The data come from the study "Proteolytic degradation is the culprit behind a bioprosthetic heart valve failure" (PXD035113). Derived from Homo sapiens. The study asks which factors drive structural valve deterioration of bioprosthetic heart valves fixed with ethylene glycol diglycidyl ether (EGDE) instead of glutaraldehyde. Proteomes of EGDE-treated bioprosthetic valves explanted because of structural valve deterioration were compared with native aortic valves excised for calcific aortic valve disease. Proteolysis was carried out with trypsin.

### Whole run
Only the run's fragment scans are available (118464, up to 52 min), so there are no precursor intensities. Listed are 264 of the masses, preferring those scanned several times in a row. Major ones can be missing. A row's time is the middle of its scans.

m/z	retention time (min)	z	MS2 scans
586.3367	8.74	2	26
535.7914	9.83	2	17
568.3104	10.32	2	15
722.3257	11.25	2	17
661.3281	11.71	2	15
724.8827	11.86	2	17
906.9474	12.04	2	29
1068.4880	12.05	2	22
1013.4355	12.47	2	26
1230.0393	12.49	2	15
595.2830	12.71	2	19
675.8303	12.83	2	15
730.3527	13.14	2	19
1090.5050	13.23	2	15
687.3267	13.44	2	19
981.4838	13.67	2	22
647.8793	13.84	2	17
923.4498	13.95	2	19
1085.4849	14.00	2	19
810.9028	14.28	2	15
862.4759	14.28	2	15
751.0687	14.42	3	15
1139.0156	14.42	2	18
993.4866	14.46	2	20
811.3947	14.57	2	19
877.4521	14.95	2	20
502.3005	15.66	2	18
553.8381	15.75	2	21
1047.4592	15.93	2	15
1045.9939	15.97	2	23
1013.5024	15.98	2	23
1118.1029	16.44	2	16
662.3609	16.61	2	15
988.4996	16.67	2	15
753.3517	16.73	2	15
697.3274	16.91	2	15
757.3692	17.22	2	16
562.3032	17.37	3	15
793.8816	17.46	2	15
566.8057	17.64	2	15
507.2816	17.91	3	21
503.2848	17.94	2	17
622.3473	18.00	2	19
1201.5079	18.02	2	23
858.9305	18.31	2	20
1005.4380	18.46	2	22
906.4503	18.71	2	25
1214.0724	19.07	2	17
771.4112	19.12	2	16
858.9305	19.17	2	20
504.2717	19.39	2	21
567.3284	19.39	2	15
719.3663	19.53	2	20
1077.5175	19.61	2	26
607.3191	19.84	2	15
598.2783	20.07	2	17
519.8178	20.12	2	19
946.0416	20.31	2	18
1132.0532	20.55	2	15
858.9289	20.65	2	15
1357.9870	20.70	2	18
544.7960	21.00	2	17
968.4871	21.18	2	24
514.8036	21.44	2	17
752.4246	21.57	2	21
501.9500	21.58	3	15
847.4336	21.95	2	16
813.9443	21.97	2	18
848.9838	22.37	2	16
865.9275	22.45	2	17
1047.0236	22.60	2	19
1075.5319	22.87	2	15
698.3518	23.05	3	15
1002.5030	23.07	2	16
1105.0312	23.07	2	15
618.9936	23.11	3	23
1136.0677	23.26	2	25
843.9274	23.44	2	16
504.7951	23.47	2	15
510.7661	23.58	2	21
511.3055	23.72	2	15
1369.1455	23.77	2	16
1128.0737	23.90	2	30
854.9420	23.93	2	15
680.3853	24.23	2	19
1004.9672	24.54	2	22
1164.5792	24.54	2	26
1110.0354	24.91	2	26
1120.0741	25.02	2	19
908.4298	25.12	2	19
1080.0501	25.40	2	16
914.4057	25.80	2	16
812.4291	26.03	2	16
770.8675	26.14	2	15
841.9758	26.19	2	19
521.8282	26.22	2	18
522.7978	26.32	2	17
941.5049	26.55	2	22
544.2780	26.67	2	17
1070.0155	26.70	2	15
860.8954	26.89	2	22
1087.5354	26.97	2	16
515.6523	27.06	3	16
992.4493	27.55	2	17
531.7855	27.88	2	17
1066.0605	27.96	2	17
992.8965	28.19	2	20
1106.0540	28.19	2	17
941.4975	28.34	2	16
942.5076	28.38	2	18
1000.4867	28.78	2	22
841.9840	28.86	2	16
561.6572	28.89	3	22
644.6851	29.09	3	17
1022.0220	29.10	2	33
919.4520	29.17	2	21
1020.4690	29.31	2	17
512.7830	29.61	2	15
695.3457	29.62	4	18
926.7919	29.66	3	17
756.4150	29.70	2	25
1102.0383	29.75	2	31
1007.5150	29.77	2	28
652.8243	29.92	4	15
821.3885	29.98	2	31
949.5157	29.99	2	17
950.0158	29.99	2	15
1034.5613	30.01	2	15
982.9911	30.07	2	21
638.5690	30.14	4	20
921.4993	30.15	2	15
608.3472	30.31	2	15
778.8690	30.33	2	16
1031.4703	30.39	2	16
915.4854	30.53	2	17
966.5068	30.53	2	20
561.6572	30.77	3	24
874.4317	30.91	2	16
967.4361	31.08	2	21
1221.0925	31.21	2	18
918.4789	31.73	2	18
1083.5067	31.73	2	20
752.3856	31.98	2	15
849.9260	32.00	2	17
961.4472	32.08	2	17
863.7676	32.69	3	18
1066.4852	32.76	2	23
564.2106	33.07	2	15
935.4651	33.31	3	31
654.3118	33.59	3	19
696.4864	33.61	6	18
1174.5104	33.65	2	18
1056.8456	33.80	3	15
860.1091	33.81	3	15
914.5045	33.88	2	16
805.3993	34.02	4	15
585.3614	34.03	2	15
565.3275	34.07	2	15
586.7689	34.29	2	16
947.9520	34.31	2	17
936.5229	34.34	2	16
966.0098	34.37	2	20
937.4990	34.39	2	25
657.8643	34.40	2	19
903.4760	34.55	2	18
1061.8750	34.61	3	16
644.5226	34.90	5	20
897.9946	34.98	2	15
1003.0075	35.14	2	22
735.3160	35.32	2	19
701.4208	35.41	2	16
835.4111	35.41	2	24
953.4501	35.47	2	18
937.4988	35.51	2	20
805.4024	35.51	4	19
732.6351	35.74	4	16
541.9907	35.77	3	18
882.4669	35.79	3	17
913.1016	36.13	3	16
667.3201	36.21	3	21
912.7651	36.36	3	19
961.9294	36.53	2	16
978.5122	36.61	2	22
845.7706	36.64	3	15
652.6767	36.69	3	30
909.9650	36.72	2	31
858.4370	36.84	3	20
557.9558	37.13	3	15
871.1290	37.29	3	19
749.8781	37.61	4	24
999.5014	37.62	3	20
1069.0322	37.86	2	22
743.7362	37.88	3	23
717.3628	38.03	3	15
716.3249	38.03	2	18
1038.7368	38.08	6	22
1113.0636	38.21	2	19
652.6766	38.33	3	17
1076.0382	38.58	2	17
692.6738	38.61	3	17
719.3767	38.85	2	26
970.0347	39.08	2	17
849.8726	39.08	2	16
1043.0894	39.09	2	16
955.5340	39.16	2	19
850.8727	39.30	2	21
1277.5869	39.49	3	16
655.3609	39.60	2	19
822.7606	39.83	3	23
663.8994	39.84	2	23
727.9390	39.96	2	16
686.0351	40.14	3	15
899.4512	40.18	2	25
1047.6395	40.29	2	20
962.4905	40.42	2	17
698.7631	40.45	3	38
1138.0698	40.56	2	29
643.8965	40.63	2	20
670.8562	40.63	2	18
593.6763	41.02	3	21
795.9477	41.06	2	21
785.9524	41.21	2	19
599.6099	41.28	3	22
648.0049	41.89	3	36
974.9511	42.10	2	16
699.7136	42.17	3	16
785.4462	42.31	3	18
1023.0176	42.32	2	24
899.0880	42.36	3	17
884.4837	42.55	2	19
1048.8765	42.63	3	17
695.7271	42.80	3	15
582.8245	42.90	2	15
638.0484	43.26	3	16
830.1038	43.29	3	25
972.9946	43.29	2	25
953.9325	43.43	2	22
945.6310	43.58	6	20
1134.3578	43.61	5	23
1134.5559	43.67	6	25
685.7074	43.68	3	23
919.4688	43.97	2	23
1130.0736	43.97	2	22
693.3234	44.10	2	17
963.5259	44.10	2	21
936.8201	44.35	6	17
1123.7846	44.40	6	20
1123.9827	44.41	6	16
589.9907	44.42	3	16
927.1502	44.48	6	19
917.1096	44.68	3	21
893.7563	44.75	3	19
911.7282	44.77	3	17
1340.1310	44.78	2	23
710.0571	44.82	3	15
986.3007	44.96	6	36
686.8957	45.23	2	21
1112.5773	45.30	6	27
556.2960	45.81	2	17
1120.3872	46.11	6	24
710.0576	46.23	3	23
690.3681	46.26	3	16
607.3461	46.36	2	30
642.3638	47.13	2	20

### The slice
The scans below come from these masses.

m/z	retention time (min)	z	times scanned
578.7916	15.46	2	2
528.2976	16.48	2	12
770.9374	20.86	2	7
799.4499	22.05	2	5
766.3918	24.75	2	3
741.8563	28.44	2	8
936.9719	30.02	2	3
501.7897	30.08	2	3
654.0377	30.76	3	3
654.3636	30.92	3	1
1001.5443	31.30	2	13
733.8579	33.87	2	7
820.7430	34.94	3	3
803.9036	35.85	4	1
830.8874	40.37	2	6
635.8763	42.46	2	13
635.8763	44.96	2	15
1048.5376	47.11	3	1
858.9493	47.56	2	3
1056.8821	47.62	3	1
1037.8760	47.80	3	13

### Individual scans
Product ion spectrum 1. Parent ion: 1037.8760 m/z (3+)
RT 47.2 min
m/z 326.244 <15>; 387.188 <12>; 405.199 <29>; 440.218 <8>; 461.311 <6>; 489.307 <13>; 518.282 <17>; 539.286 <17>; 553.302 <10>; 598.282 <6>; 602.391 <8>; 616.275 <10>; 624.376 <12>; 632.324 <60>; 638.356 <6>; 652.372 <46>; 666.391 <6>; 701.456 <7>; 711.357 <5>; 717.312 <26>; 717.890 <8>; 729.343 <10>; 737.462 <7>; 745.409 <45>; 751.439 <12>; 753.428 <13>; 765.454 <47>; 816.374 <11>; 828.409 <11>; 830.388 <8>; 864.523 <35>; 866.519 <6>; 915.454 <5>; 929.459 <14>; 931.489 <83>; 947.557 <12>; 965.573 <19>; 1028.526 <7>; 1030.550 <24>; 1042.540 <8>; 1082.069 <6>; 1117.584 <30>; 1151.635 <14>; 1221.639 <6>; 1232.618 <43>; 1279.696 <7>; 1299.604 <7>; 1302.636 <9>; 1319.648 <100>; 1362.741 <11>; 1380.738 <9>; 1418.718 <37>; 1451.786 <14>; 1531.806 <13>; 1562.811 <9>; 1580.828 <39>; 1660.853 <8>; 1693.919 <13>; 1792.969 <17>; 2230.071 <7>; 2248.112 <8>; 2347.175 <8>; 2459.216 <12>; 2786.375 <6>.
Ion assignments: [(326.24, "b3"), (387.19, "y3-H2O"), (405.20, "y3"), (440.22, "YYI internal"), (461.31, "a4"), (489.31, "b4"), (518.28, "y4"), (539.29, "LVYY internal"), (624.38, "a5"), (632.32, "y5"), (652.37, "b5"), (737.46, "a6"), (745.41, "y6"), (765.45, "b6"), (864.52, "b7"), (929.46, "y24+++"), (931.49, "y7"), (947.56, "b8-H2O"), (965.57, "b8"), (1030.55, "y8"), (1117.58, "y9"), (1151.64, "b10"), (1232.62, "y10"), (1279.70, "b11"), (1302.64, "y11-NH3"), (1319.65, "y11"), (1362.74, "b12-H2O"), (1380.74, "b12"), (1418.72, "y12"), (1451.79, "b13"), (1531.81, "y13"), (1562.81, "b14-H2O"), (1580.83, "b14"), (1660.85, "y14"), (1693.92, "b15"), (1792.97, "b16"), (2230.07, "y20-H2O"), (2248.11, "y20"), (2347.18, "y21"), (2786.38, "y24")]
Best match: LLVYYIVTGEQTAELVSDSVWLNIEEK - 0.99

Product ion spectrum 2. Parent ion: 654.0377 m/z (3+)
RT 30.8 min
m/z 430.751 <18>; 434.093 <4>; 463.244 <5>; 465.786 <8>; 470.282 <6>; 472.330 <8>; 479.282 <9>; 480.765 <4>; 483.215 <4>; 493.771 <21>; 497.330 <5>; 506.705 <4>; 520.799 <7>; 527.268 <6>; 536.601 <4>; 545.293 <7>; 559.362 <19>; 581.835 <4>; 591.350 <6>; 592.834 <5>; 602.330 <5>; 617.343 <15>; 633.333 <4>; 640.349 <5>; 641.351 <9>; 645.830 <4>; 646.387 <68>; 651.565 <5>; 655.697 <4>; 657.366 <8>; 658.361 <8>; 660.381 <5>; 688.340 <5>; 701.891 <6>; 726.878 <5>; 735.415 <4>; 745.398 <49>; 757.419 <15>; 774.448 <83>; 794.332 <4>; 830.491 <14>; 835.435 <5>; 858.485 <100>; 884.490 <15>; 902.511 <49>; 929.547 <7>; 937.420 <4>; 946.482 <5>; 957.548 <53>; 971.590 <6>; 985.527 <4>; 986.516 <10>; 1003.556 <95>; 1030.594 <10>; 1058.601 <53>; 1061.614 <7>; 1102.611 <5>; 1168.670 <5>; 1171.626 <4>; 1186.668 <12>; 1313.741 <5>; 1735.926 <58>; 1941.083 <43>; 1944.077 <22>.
Ion assignments: [(470.28, "b8-H2O++"), (472.33, "y4"), (479.28, "b8++"), (493.77, "y9-NH3++"), (520.80, "b9-H2O++"), (559.36, "y5"), (617.34, "b5"), (646.39, "y6"), (745.40, "b6"), (757.42, "y7-NH3"), (774.45, "y7"), (830.49, "a7"), (858.49, "b7"), (884.49, "y8-H2O"), (902.51, "y8"), (957.55, "b8"), (985.53, "y9-H2O"), (986.52, "y9-NH3"), (1003.56, "y9"), (1058.60, "b9"), (1102.61, "y10"), (1168.67, "b10-H2O"), (1186.67, "b10")]
Best match: FRELAQLVTQQSSLIAR - 0.99

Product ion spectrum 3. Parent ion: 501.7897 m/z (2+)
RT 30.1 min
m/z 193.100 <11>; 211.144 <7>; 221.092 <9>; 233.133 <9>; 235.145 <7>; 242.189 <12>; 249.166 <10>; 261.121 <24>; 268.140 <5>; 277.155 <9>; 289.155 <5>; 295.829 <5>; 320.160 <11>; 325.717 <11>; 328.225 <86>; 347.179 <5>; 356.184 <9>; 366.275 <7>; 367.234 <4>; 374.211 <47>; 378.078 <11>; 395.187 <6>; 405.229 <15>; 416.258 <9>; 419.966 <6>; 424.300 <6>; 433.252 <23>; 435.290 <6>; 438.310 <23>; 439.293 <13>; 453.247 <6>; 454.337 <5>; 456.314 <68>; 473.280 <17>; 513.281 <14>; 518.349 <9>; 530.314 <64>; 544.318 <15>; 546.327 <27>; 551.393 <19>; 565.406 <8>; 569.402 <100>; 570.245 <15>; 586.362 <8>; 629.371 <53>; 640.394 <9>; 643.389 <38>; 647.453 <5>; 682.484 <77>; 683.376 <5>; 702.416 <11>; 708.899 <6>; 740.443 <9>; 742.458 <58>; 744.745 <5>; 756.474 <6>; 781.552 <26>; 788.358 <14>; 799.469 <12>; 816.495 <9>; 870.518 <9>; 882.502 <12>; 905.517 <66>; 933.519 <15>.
Ion assignments: [(233.13, "a2"), (261.12, "b2"), (374.21, "b3"), (473.28, "b4"), (513.28, "y5-NH3"), (530.31, "y5"), (629.37, "b6"), (742.46, "y7"), (905.52, "y8")]
Best match: PYIVGVAQR - 0.95

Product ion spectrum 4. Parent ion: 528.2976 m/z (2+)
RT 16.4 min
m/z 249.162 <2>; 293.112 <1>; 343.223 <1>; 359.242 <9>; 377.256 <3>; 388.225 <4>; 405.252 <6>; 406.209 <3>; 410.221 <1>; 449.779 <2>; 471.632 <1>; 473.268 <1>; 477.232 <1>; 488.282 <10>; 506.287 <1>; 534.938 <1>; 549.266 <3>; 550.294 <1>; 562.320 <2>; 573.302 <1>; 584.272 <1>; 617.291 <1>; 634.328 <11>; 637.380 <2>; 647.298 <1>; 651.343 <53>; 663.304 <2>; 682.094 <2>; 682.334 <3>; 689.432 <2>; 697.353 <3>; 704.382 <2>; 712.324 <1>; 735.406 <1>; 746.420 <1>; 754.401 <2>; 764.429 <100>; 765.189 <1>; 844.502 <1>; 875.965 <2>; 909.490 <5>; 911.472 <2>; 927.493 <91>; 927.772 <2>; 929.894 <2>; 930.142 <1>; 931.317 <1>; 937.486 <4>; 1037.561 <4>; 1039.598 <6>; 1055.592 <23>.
Ion assignments: [(293.11, "YE internal"), (359.24, "y3"), (377.26, "a3"), (388.23, "b3-NH3"), (405.25, "b3"), (477.23, "YEIA internal"), (488.28, "y4"), (550.29, "b4-H2O"), (634.33, "y5-NH3"), (651.34, "y5"), (697.35, "b5"), (746.42, "y6-H2O"), (764.43, "y6"), (909.49, "y7-H2O"), (927.49, "y7"), (1055.59, "prec")]
Best match: KYLYEIAR - 0.99

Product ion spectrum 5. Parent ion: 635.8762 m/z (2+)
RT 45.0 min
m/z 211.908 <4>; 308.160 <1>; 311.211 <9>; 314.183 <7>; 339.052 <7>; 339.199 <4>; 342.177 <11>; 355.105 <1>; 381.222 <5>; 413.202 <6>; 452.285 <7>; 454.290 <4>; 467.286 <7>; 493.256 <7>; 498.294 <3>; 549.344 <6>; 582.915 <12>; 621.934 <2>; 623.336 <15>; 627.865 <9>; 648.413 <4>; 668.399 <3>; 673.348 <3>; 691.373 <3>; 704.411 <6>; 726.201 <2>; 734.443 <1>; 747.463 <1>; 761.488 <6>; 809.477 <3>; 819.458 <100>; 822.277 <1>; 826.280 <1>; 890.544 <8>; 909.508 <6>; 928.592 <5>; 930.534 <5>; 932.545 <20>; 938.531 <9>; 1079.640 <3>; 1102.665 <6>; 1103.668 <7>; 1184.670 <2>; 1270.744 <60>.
Ion assignments: no ion series assigned
Best match: unidentified

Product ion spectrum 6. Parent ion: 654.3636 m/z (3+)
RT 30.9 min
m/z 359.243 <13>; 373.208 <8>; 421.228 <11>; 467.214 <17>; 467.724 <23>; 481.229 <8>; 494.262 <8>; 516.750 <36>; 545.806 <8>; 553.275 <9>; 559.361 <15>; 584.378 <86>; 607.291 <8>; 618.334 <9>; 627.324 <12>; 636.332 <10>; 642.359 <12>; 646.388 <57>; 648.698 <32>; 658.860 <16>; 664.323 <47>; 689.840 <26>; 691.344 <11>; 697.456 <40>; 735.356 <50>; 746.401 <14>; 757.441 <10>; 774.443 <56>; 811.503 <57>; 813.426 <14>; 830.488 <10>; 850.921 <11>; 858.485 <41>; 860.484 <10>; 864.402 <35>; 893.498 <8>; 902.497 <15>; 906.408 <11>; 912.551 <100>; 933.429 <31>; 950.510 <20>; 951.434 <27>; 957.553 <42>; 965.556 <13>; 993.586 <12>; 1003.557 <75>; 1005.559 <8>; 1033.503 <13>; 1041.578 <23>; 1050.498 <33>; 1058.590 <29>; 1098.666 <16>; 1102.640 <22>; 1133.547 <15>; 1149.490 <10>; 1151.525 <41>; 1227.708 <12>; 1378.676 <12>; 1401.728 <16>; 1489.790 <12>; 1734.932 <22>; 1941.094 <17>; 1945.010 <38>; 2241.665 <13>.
Ion assignments: [(359.24, "y3"), (373.21, "b6++"), (421.23, "b7-NH3++"), (559.36, "y5"), (646.39, "y6"), (774.44, "y7"), (830.49, "a7"), (858.49, "b7"), (893.50, "b16++"), (902.50, "y8"), (957.55, "b8"), (1003.56, "y9"), (1041.58, "b9-NH3"), (1058.59, "b9"), (1102.64, "y10"), (1401.73, "b12")]
Best match: FRELAQLVTQQSSLIAR via the M+1 peak - 0.80; alternatively FR(+0.98)ELAQLVTQQSSLIAR - 0.05

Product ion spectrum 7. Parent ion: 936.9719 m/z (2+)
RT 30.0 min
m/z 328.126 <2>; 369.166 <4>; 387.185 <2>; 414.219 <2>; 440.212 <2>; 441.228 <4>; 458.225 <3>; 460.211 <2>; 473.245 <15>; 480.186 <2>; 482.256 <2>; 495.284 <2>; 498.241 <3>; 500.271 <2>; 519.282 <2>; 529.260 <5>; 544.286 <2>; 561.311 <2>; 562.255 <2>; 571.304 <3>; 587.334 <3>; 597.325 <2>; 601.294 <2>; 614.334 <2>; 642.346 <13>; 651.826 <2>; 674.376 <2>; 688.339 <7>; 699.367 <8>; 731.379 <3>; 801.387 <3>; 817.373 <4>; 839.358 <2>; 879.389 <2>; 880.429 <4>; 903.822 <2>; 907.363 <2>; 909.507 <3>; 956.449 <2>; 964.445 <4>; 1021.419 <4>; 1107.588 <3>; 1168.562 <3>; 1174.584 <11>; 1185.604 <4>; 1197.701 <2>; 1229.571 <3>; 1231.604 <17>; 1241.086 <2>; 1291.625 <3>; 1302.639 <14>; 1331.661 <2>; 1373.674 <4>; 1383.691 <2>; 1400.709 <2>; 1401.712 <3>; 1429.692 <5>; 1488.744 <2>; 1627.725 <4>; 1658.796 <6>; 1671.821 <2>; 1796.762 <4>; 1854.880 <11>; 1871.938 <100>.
Ion assignments: [(387.19, "TGLD internal"), (473.25, "y4"), (482.26, "b5-H2O"), (500.27, "b5"), (544.29, "y5"), (571.30, "b6"), (642.35, "b7"), (651.83, "y13++"), (688.34, "y7"), (699.37, "b8"), (801.39, "y16++"), (817.37, "y8"), (880.43, "y18++"), (909.51, "b10"), (964.45, "y9"), (1174.58, "y11"), (1185.60, "b12"), (1231.60, "y12"), (1302.64, "y13"), (1373.67, "y14"), (1400.71, "b15"), (1401.71, "b15 isotope"), (1658.80, "y17")]
Best match: ITGLDAAGPLFEGSAPSNR - 0.98

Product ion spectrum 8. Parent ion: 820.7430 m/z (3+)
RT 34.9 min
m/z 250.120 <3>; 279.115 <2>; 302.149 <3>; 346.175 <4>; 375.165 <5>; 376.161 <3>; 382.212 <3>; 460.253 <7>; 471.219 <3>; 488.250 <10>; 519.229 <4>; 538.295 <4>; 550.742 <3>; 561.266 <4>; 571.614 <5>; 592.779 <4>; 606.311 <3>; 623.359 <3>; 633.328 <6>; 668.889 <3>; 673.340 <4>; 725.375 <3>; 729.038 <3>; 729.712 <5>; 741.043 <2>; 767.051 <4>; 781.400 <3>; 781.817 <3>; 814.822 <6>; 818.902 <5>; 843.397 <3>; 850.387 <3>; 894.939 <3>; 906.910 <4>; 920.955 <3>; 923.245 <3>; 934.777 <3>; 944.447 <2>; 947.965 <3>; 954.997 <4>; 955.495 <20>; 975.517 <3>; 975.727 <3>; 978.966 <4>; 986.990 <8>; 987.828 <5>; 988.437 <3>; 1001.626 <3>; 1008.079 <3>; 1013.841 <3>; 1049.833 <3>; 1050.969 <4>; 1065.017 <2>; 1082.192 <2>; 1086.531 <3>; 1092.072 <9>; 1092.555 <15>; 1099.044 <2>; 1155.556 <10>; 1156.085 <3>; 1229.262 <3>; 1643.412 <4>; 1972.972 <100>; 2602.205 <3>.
Ion assignments: no ion series assigned
Best match: no peptide assigned

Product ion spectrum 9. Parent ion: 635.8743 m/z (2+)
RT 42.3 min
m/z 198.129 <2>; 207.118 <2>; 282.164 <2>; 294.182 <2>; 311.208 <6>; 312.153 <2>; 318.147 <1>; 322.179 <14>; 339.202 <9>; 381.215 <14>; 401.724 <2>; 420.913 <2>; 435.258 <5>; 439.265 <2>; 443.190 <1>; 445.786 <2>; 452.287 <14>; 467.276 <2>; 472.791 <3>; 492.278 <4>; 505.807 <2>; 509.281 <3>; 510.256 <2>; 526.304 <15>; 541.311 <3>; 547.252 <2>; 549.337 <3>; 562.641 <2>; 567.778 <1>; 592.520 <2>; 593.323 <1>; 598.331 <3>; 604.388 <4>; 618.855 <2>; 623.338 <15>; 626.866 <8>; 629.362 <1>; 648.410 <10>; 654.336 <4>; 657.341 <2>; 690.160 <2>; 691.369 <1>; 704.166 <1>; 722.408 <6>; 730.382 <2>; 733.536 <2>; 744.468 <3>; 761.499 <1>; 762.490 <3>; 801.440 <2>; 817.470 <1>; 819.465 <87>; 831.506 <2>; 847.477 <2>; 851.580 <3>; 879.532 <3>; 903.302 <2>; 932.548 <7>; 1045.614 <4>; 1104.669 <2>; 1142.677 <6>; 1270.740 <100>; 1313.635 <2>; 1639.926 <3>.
Ion assignments: no ion series assigned
Best match: no confident match

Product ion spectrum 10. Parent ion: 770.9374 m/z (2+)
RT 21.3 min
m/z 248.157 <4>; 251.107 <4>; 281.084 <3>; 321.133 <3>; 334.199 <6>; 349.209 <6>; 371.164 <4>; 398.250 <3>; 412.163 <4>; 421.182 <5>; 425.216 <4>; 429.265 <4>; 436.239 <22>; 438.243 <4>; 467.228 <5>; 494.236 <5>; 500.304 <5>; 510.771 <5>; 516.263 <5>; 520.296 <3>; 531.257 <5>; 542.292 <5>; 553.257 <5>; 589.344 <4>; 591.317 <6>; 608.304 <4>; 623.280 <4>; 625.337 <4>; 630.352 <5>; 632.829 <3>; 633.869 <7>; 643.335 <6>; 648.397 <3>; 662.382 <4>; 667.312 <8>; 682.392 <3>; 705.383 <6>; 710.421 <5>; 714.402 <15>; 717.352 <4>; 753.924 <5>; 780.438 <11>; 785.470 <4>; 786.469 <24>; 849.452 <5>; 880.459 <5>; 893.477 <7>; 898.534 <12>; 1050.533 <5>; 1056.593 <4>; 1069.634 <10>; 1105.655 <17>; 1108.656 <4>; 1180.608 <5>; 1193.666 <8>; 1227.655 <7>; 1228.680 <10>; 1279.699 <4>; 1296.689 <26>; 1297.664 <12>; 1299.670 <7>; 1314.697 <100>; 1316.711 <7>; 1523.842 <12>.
Ion assignments: [(248.16, "y2"), (349.21, "y3"), (436.24, "y4"), (438.24, "b9-H2O++"), (500.30, "y9++"), (542.29, "b6"), (625.34, "b7-H2O"), (643.34, "b7"), (648.40, "y6"), (705.38, "y14-H2O++"), (714.40, "y14++"), (893.48, "b9"), (898.53, "y8"), (1105.66, "b11"), (1227.66, "y12"), (1296.69, "y13-H2O"), (1297.66, "y13-NH3"), (1314.70, "y13")]
Best match: LLSGGNTLHLVSTTK - 0.99

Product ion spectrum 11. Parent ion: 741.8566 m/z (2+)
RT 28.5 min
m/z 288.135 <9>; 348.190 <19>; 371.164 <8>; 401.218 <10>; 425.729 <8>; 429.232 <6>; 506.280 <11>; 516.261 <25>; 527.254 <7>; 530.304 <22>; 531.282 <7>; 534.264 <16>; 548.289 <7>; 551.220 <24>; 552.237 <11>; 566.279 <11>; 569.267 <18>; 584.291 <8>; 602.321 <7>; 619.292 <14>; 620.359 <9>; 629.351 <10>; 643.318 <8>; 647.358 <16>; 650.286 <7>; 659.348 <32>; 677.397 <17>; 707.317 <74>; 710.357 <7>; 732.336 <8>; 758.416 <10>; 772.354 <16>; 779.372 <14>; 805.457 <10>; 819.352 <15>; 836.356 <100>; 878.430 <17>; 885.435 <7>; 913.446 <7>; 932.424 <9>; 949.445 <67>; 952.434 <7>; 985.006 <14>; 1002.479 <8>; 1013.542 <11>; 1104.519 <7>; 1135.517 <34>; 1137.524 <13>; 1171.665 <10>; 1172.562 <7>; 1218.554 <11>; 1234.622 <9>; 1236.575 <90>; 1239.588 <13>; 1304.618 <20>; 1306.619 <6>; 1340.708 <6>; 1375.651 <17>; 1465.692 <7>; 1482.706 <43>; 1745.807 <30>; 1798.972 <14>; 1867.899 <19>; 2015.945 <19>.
Ion assignments: [(288.14, "TW internal"), (348.19, "b3"), (401.22, "TWI internal"), (516.26, "b4-H2O"), (534.26, "b4"), (551.22, "y4"), (629.35, "b5-H2O"), (643.32, "y6-CH4SO"), (647.36, "b5"), (650.29, "y5"), (707.32, "y6"), (772.35, "y7-CH4SO"), (836.36, "y7"), (885.44, "y8-CH4SO"), (932.42, "y8-NH3"), (949.45, "y8"), (1135.52, "y9"), (1172.56, "y10-CH4SO"), (1218.55, "y10-H2O"), (1236.58, "y10"), (1482.71, "prec")]
Best match: FVTWIEGVM(+15.99)RNN(+0.98) - 0.65; alternatively FVTWIEGVM(+15.99)RN(+0.98)N - 0.30

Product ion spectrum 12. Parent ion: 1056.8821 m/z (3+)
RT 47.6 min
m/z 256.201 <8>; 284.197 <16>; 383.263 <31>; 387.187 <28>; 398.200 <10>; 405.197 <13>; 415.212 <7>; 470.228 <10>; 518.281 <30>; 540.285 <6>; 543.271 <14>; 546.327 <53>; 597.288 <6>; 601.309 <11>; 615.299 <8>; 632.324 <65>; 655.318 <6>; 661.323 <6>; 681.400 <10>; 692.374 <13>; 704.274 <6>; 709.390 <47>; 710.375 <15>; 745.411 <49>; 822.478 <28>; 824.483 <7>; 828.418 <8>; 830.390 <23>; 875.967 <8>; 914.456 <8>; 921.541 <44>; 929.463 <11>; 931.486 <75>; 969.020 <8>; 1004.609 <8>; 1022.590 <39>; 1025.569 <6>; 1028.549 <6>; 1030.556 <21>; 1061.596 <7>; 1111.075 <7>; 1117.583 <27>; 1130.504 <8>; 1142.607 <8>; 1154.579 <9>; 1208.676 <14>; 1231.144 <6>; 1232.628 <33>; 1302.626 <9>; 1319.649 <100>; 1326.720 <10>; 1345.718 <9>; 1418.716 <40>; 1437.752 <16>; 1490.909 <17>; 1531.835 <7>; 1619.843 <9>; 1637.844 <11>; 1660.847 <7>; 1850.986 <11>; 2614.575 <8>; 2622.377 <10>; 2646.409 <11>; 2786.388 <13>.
Relative to scan 1, this peptide measures about 57.02 Da heavier. Shared peaks include scan 1's y8, y9, y10, y11, y12, y14, y24 and y24+++. Moved by the same mass: that scan's b3 to 383.26, b4 to 546.33, b5 to 709.39, b6 to 822.48, b7 to 921.54.
Ion assignments: [(256.20, "a2"), (284.20, "b2"), (383.26, "b3"), (387.19, "y3-H2O"), (405.20, "y3"), (518.28, "y4"), (546.33, "b4"), (615.30, "y5-NH3"), (632.32, "y5"), (681.40, "a5"), (709.39, "b5"), (745.41, "y6"), (822.48, "b6"), (914.46, "y7-NH3"), (921.54, "b7"), (929.46, "y24+++"), (931.49, "y7"), (1022.59, "b8"), (1030.56, "y8"), (1061.60, "b9-H2O"), (1117.58, "y9"), (1232.63, "y10"), (1302.63, "y11-NH3"), (1319.65, "y11"), (1418.72, "y12"), (1437.75, "b12"), (1619.84, "b14-H2O"), (1637.84, "b14"), (1660.85, "y14"), (2786.39, "y24")]
Best match: (+57.02)-LLVYYIVTGEQTAELVSDSVWLNIEEK - 0.75

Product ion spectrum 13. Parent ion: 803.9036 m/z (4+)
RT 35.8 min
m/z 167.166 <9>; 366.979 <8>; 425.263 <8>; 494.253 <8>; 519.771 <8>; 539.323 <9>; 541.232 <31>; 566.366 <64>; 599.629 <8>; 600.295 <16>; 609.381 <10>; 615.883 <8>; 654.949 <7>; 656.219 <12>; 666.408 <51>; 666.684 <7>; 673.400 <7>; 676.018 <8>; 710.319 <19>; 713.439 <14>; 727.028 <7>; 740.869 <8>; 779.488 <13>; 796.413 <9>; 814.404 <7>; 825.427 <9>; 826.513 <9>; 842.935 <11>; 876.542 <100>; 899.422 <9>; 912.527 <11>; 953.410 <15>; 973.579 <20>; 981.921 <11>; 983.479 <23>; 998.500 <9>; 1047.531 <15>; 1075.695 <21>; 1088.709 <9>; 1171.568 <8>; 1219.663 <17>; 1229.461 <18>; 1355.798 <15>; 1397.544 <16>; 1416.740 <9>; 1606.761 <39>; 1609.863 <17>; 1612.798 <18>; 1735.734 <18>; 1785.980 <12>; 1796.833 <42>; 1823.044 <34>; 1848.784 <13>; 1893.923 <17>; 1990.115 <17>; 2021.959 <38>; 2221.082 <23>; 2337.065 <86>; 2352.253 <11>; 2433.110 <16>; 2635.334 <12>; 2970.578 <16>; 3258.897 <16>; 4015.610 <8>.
Ion assignments: [(425.26, "y3"), (599.63, "b14+++"), (609.38, "y5"), (666.41, "y6"), (779.49, "y7"), (876.54, "y8"), (1171.57, "y21++"), (1416.74, "y14"), (1796.83, "b14"), (1893.92, "b15"), (2021.96, "b17"), (2337.07, "b20")]
Best match: FILREDPAYLHYYDPAGAEDPLGAIHLR - 0.90

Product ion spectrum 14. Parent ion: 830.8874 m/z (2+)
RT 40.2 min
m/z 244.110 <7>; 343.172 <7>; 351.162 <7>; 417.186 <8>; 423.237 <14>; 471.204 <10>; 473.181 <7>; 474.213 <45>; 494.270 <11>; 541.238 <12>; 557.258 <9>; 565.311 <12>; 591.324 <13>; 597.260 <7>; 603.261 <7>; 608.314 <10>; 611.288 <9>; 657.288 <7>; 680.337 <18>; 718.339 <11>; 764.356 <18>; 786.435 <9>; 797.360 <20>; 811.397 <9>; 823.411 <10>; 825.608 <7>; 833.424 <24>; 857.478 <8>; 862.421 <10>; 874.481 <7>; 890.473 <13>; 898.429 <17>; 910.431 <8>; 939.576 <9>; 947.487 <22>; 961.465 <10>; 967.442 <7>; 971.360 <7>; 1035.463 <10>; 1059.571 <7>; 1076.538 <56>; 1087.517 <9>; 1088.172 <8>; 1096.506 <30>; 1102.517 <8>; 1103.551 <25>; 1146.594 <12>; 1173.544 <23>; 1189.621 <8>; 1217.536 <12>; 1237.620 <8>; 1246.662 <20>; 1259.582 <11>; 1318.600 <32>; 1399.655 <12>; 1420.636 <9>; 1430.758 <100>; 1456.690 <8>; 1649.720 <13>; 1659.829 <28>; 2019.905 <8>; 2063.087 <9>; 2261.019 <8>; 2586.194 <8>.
Ion assignments: [(244.11, "b2"), (343.17, "b3"), (541.24, "b5-H2O"), (611.29, "y4"), (811.40, "y6"), (898.43, "y7"), (1102.52, "y9"), (1217.54, "y10"), (1318.60, "y11"), (1399.66, "y12-H2O"), (1456.69, "b13")]
Best match: GWVTDGFSSLKDYW - 0.90

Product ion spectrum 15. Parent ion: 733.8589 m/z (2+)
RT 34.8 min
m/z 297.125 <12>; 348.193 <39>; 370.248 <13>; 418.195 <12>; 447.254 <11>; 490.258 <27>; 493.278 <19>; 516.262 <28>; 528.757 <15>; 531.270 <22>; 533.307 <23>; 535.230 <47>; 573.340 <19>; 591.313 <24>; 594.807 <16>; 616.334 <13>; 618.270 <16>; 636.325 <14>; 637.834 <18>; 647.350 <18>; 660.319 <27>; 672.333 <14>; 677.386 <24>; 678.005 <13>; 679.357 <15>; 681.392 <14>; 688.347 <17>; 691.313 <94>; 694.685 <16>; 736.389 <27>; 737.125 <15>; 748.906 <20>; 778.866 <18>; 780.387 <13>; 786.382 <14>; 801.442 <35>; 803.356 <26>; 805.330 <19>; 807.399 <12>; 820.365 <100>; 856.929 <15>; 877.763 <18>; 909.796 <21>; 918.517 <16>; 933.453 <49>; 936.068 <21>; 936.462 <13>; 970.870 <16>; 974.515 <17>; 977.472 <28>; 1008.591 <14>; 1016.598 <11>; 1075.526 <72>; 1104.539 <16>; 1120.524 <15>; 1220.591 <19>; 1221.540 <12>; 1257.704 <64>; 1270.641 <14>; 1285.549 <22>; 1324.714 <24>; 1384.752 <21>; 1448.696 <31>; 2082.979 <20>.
Ion assignments: [(348.19, "b3"), (516.26, "b4-H2O"), (535.23, "y4"), (647.35, "b5"), (660.32, "y11++"), (691.31, "y6"), (820.37, "y7"), (933.45, "y8"), (1220.59, "y10")]
Best match: FVTWIEGVMRN(+0.98)N - 0.45; alternatively FVTWIEGVMRNN(+0.98) - 0.45

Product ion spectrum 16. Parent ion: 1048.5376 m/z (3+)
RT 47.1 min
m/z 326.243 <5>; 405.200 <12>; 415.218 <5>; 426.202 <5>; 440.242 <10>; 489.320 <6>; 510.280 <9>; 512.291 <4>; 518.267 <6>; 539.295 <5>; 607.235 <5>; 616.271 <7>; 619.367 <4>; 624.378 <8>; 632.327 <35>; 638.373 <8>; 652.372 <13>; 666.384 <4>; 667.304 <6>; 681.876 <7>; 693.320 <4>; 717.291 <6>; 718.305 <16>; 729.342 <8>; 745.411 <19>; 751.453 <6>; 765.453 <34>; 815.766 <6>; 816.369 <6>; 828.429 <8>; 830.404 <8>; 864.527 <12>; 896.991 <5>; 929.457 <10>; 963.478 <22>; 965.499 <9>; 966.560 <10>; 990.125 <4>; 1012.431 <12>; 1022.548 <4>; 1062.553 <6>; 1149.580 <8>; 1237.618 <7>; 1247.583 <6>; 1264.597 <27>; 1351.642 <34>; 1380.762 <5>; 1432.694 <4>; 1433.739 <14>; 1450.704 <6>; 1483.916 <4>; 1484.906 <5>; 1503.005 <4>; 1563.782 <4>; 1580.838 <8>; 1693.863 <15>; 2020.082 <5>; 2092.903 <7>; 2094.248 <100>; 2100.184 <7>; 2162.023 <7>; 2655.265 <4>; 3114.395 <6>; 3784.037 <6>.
Relative to scan 1, the neutral mass is about 31.98 Da heavier. The peaks in common include that scan's b5, b6, b7, b12, b14, y3, y5 and y6. Moved by the same mass: scan 1's y7 to 963.48, y8 to 1062.55, y9 to 1149.58, y10 to 1264.60, y11 to 1351.64.
Ion assignments: [(326.24, "b3"), (405.20, "y3"), (415.22, "TAEL internal"), (426.20, "VYY internal"), (624.38, "a5"), (632.33, "y5"), (652.37, "b5"), (667.30, "y11-H2O++"), (745.41, "y6"), (765.45, "b6"), (864.53, "b7"), (963.48, "y7"), (1062.55, "y8"), (1149.58, "y9"), (1237.62, "y22-H2O++"), (1247.58, "y10-NH3"), (1264.60, "y10"), (1351.64, "y11"), (1380.76, "b12"), (1432.69, "y12-H2O"), (1433.74, "b13-H2O"), (1450.70, "y12"), (1563.78, "y13"), (1580.84, "b14"), (2162.02, "y19-NH3"), (2655.27, "y23")]
Best match: LLVYYIVTGEQTAELVSDSVW(+31.99)LNIEEK - 0.90

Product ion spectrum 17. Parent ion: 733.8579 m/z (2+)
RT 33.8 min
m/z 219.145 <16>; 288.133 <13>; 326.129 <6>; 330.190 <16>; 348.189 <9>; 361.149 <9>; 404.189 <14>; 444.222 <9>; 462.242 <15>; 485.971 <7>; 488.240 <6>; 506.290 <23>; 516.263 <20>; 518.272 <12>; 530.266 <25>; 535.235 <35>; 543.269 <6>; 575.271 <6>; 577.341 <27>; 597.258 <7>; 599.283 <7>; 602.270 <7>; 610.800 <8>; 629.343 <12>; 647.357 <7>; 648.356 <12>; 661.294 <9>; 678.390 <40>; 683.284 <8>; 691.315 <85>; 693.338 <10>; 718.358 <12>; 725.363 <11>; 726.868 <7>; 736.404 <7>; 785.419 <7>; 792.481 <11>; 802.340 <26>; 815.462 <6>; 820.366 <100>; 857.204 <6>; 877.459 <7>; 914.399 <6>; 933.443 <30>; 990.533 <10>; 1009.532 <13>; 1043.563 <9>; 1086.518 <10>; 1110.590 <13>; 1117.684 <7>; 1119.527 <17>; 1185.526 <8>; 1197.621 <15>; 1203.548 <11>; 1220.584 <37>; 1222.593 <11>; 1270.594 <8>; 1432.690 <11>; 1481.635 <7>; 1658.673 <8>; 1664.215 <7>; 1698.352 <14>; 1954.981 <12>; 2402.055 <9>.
Ion assignments: [(219.15, "a2"), (288.13, "TW internal"), (348.19, "b3"), (404.19, "y3"), (516.26, "b4-H2O"), (530.27, "TWIE internal"), (535.24, "y4"), (602.27, "y10-NH3++"), (610.80, "y10++"), (629.34, "b5-H2O"), (647.36, "b5"), (691.32, "y6"), (802.34, "y7-H2O"), (820.37, "y7"), (933.44, "y8"), (1119.53, "y9"), (1203.55, "y10-NH3"), (1220.58, "y10")]
Best match: FVTWIEGVMRNN(+0.98) - 0.55; alternatively FVTWIEGVMRN(+0.98)N - 0.45

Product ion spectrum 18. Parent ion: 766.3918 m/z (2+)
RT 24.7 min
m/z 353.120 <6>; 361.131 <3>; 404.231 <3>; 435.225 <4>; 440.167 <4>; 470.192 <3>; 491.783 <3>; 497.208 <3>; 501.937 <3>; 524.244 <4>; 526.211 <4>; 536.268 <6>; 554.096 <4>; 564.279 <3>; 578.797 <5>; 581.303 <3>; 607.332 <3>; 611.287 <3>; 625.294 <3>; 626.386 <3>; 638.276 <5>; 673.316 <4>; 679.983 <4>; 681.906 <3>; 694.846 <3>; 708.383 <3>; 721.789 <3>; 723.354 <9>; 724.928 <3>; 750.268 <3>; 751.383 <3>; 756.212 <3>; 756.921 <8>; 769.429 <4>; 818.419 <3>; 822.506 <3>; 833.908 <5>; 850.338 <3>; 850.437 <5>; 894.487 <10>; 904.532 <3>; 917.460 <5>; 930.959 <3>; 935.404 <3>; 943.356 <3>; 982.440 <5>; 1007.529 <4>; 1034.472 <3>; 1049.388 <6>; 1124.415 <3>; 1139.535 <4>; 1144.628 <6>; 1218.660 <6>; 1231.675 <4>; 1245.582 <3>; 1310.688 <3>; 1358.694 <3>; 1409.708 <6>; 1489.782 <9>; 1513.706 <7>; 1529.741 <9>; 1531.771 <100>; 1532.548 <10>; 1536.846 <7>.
Ion assignments: [(607.33, "y11-H2O++"), (850.44, "b8"), (894.49, "y8"), (1144.63, "y10"), (1531.77, "prec")]
Best match: NDASHLLVFTTDAK - 0.90

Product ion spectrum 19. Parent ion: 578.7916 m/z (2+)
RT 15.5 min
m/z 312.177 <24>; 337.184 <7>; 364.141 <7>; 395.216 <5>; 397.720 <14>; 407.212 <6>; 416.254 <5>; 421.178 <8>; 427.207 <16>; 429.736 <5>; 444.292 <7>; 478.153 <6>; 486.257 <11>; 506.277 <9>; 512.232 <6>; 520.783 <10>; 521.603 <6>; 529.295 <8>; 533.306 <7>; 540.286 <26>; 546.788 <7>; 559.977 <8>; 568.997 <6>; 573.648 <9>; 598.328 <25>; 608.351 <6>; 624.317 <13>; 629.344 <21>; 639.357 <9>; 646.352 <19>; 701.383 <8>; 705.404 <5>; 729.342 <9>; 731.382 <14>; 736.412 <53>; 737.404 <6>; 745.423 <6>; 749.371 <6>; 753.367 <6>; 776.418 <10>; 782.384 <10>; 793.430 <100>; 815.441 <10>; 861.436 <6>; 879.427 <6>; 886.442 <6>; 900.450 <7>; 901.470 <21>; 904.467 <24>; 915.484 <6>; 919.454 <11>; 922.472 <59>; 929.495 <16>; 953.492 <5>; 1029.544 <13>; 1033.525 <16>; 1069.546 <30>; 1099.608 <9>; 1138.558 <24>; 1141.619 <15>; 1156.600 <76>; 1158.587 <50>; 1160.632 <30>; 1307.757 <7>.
Ion assignments: [(312.18, "y2"), (421.18, "b4"), (427.21, "y3"), (540.29, "y4"), (639.36, "y5"), (736.41, "y6"), (776.42, "y7-NH3"), (793.43, "y7"), (904.47, "y8-H2O"), (922.47, "y8"), (1069.55, "y9")]
Best match: SFEGPVLDHR - 0.99

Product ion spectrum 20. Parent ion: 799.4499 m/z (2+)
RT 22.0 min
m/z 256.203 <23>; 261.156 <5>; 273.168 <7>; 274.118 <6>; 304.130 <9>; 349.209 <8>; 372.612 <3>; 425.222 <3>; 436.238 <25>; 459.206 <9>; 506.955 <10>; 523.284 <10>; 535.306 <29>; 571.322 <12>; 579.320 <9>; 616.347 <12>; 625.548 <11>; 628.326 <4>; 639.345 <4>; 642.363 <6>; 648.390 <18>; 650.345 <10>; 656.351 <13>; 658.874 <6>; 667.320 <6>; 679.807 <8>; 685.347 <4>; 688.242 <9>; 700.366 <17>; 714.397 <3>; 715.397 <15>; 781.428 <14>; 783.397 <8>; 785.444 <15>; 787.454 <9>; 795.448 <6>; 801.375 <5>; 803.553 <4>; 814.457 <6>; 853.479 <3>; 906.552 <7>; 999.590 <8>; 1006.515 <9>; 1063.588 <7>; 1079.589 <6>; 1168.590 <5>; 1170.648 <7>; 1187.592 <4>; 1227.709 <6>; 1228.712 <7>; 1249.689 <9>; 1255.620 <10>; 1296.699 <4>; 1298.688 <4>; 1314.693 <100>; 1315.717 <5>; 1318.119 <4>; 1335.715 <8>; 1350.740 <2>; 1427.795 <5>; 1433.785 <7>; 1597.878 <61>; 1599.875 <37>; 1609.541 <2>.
Relative to scan 10, this peptide measures about 57.02 Da heavier. The peaks in common include that scan's y3, y4, y6, y13 and y14++. Shifted by that mass: scan 10's b7 to 700.37.
Ion assignments: [(256.20, "a2"), (349.21, "y3"), (436.24, "y4"), (523.28, "b10-H2O++"), (535.31, "y5"), (616.35, "b12-H2O++"), (648.39, "y6"), (700.37, "b7"), (714.40, "y14++"), (785.44, "y7"), (795.45, "b8-H2O"), (999.59, "y9"), (1063.59, "b10"), (1170.65, "y11"), (1249.69, "b12"), (1296.70, "y13-H2O"), (1314.69, "y13"), (1350.74, "b13"), (1427.80, "y14"), (1433.79, "b14-H2O")]
Best match: (+57.02)-LLSGGNTLHLVSTTK - 0.85

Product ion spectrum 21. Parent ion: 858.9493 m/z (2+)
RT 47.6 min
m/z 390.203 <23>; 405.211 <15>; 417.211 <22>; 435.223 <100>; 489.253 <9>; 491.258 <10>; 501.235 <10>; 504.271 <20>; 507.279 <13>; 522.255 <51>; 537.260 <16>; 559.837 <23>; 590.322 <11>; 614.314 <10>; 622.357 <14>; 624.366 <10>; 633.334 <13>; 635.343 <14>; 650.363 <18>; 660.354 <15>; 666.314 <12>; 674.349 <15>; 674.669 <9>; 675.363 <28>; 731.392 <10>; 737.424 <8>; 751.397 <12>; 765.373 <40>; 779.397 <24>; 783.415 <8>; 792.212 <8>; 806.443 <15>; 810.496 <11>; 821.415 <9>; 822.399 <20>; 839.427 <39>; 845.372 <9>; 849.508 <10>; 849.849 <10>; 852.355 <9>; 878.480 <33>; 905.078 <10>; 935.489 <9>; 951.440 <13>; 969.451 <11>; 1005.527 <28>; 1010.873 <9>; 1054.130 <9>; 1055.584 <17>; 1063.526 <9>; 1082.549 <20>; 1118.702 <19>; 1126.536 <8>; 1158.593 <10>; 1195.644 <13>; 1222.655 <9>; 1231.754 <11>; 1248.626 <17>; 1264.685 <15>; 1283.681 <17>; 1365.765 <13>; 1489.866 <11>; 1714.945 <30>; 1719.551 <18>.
Ion assignments: [(390.20, "b3"), (405.21, "GFLS internal"), (417.21, "y4-H2O"), (435.22, "y4"), (522.26, "y5"), (622.36, "a5"), (635.34, "y6"), (650.36, "b5"), (779.40, "b6"), (821.42, "y8-H2O"), (839.43, "y8"), (878.48, "b7"), (935.49, "b8"), (1082.55, "b9"), (1195.64, "b10"), (1264.69, "b11-H2O")]
Best match: IFELFEVGFLSPATF - 0.99

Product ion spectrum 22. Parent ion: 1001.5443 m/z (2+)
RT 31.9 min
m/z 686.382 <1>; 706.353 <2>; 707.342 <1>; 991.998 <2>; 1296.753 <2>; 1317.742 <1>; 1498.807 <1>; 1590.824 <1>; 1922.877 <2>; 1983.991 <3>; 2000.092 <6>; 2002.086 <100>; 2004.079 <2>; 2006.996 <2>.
Ion assignments: [(686.38, "y6"), (706.35, "b6"), (1296.75, "y12"), (1498.81, "y14"), (2002.09, "prec")]
Best match: KLFDSDPITVTVPVEVSR - 0.60

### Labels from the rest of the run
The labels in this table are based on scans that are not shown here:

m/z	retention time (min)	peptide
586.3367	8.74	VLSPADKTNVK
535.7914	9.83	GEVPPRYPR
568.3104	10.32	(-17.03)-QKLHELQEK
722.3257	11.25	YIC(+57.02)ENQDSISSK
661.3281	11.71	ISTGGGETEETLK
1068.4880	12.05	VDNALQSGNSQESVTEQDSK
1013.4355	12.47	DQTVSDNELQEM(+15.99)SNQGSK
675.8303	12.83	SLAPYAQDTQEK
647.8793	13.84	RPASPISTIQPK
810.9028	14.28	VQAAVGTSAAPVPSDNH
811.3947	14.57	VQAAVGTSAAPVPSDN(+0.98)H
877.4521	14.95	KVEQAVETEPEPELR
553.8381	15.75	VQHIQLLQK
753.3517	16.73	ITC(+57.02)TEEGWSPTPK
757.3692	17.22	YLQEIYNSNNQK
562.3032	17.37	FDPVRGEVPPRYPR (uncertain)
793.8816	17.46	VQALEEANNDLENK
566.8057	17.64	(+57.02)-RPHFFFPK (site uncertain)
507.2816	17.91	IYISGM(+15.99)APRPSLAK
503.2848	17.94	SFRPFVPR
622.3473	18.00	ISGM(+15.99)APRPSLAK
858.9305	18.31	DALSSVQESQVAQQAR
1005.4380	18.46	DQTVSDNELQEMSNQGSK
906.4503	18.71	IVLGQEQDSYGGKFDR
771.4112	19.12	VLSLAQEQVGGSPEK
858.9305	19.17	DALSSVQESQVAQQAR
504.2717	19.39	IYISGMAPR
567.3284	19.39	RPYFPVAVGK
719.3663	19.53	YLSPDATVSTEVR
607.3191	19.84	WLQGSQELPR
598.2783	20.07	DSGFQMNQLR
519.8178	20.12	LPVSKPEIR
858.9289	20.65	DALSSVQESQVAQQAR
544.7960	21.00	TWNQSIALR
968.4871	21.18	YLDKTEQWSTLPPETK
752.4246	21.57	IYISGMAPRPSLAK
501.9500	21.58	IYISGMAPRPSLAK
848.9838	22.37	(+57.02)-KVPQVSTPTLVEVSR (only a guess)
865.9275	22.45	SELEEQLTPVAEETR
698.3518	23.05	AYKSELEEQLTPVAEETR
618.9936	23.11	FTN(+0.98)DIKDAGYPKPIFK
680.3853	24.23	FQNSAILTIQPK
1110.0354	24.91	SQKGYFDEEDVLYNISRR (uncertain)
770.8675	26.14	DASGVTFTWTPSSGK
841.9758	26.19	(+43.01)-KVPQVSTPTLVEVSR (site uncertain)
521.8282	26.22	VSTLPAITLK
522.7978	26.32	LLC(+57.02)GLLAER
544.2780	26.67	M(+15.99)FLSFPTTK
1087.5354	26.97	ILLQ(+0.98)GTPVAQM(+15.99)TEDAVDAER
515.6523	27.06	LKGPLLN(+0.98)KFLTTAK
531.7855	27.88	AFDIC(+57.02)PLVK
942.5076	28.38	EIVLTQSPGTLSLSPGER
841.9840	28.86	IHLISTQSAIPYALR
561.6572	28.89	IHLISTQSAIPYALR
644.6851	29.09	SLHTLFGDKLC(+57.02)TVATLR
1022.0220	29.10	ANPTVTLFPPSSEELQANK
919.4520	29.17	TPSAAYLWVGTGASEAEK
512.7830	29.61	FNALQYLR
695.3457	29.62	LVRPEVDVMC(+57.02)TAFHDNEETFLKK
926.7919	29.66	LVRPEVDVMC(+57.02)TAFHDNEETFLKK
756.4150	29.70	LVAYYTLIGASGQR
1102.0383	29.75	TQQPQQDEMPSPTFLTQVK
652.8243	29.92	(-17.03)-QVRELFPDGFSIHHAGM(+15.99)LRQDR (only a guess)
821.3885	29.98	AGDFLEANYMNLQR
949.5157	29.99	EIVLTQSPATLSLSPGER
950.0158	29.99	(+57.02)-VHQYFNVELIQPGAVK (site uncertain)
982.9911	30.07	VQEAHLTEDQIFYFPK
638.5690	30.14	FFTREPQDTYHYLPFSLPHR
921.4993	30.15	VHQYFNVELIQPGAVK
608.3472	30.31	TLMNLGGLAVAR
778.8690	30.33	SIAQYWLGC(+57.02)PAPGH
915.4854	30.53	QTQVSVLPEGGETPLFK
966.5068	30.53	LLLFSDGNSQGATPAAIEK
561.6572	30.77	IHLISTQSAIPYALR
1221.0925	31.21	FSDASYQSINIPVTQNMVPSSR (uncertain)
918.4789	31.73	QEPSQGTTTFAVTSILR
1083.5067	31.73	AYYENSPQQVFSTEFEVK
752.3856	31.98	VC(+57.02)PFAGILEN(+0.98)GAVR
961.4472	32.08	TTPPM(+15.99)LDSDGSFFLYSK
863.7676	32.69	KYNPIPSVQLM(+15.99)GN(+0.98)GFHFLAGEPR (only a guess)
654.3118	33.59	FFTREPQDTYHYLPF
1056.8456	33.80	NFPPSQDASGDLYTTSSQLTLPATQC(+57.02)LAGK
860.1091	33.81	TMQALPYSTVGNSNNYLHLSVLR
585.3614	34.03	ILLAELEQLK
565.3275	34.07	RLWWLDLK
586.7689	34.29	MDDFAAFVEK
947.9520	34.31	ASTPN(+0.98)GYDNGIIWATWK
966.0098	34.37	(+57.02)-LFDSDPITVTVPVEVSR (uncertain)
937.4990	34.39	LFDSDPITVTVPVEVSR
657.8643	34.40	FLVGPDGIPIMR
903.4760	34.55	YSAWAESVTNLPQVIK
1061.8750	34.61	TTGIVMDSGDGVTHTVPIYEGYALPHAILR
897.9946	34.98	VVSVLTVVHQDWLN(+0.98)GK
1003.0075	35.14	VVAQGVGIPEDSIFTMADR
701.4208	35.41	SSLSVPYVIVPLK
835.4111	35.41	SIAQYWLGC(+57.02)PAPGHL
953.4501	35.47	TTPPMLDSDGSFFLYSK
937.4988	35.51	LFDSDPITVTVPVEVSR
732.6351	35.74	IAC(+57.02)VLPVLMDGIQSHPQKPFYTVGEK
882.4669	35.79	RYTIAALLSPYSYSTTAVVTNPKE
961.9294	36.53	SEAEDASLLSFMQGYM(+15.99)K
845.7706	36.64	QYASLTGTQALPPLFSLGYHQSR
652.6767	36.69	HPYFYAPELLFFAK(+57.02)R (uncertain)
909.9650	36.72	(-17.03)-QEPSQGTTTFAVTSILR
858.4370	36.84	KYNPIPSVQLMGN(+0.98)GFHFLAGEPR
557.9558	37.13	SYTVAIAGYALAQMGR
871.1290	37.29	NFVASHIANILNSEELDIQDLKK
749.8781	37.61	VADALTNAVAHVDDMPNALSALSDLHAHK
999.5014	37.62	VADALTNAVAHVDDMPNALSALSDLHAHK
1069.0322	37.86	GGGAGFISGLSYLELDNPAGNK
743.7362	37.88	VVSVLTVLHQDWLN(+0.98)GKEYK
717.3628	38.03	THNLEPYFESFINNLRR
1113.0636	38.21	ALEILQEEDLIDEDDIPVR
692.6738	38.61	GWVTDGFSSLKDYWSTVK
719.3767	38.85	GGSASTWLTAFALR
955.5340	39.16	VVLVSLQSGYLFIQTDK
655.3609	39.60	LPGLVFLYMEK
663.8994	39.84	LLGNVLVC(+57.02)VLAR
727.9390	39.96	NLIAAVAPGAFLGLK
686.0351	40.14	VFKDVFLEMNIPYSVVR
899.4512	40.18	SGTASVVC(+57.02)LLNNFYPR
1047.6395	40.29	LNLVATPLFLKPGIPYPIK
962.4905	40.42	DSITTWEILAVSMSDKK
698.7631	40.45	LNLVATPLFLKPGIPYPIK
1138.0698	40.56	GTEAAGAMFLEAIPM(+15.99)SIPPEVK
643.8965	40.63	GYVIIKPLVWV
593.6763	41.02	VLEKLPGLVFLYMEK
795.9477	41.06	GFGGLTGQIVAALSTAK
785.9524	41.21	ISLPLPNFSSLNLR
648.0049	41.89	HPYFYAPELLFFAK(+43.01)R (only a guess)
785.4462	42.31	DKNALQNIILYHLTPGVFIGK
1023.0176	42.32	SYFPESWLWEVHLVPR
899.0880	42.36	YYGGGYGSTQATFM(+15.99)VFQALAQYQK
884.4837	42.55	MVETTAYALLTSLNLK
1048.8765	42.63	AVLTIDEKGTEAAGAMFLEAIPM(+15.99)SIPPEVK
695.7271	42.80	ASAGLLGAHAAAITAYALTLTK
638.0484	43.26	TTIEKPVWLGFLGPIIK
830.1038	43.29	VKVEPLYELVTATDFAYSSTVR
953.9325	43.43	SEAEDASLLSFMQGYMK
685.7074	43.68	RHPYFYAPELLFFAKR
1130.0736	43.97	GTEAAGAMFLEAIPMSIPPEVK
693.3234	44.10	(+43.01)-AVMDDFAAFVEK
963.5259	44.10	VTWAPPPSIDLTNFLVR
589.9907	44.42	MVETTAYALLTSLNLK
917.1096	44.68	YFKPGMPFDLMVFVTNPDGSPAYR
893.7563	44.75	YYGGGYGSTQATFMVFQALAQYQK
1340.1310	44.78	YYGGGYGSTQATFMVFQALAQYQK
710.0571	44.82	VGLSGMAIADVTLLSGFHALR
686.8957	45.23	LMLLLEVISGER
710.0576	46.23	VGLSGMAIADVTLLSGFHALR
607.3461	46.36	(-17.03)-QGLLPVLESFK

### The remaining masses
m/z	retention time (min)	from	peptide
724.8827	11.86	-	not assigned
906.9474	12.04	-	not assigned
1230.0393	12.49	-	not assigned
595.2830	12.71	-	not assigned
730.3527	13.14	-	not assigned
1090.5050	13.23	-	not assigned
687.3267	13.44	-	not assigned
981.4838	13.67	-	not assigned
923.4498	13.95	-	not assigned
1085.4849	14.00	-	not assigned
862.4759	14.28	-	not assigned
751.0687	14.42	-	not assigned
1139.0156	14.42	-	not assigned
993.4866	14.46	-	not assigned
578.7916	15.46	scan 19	SFEGPVLDHR
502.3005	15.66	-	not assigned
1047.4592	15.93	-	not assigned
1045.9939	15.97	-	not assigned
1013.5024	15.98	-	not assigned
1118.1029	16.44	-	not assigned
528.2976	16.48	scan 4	KYLYEIAR
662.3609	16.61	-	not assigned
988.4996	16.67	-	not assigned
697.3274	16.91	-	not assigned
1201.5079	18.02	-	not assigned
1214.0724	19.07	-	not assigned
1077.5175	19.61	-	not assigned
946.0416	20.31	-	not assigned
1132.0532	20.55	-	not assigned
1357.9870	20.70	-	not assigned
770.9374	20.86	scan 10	LLSGGNTLHLVSTTK
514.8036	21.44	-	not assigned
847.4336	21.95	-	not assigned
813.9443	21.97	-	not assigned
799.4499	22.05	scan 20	(+57.02)-LLSGGNTLHLVSTTK
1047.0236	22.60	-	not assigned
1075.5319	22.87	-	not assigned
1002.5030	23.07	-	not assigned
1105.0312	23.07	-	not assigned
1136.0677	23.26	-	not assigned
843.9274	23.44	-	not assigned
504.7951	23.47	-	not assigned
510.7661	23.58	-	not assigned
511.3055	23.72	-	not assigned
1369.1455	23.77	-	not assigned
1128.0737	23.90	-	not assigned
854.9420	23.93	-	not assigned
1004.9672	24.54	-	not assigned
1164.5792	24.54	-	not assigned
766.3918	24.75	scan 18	NDASHLLVFTTDAK
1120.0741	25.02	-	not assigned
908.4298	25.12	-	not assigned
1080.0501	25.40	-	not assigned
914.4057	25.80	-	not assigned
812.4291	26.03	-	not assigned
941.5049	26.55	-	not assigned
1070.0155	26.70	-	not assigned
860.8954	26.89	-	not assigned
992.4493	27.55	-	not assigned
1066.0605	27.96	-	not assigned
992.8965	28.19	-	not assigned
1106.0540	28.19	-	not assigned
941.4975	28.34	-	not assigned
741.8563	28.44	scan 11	FVTWIEGVM(+15.99)RNN(+0.98) (site uncertain)
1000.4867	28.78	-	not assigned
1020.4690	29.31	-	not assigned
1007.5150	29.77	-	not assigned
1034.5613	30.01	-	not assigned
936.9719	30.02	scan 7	ITGLDAAGPLFEGSAPSNR
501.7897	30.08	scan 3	PYIVGVAQR
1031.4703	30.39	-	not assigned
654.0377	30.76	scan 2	FRELAQLVTQQSSLIAR
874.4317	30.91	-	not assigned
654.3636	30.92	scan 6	FRELAQLVTQQSSLIAR via the M+1 peak (uncertain)
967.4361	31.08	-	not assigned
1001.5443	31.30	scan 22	KLFDSDPITVTVPVEVSR (uncertain)
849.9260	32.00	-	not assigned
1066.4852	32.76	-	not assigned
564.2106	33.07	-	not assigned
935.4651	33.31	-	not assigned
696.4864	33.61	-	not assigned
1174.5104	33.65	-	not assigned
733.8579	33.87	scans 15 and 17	FVTWIEGVMRNN(+0.98) (site uncertain)
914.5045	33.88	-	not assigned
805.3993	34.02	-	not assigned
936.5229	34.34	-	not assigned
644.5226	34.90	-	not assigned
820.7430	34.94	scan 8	not assigned
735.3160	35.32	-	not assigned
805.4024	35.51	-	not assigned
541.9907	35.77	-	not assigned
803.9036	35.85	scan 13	FILREDPAYLHYYDPAGAEDPLGAIHLR
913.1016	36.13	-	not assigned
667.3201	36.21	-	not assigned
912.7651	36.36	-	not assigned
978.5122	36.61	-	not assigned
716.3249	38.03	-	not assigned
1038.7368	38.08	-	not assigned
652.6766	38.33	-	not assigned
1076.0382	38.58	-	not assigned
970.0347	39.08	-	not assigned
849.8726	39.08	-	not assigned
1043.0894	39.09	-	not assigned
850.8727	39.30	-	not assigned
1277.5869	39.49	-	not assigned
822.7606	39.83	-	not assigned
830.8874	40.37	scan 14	GWVTDGFSSLKDYW
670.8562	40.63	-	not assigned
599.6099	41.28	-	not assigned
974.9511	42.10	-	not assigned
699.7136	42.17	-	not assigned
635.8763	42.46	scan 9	not assigned
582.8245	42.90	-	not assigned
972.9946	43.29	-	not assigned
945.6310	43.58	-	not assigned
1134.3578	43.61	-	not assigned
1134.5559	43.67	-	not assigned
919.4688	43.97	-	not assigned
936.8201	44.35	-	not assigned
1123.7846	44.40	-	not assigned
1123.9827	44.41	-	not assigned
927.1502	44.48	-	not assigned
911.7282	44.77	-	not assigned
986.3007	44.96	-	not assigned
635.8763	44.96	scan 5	not assigned
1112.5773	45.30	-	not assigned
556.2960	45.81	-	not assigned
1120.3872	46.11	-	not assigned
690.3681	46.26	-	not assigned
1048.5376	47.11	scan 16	LLVYYIVTGEQTAELVSDSVW(+31.99)LNIEEK
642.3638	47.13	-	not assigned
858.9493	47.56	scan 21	IFELFEVGFLSPATF
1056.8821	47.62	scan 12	(+57.02)-LLVYYIVTGEQTAELVSDSVWLNIEEK (uncertain)
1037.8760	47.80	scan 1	LLVYYIVTGEQTAELVSDSVWLNIEEK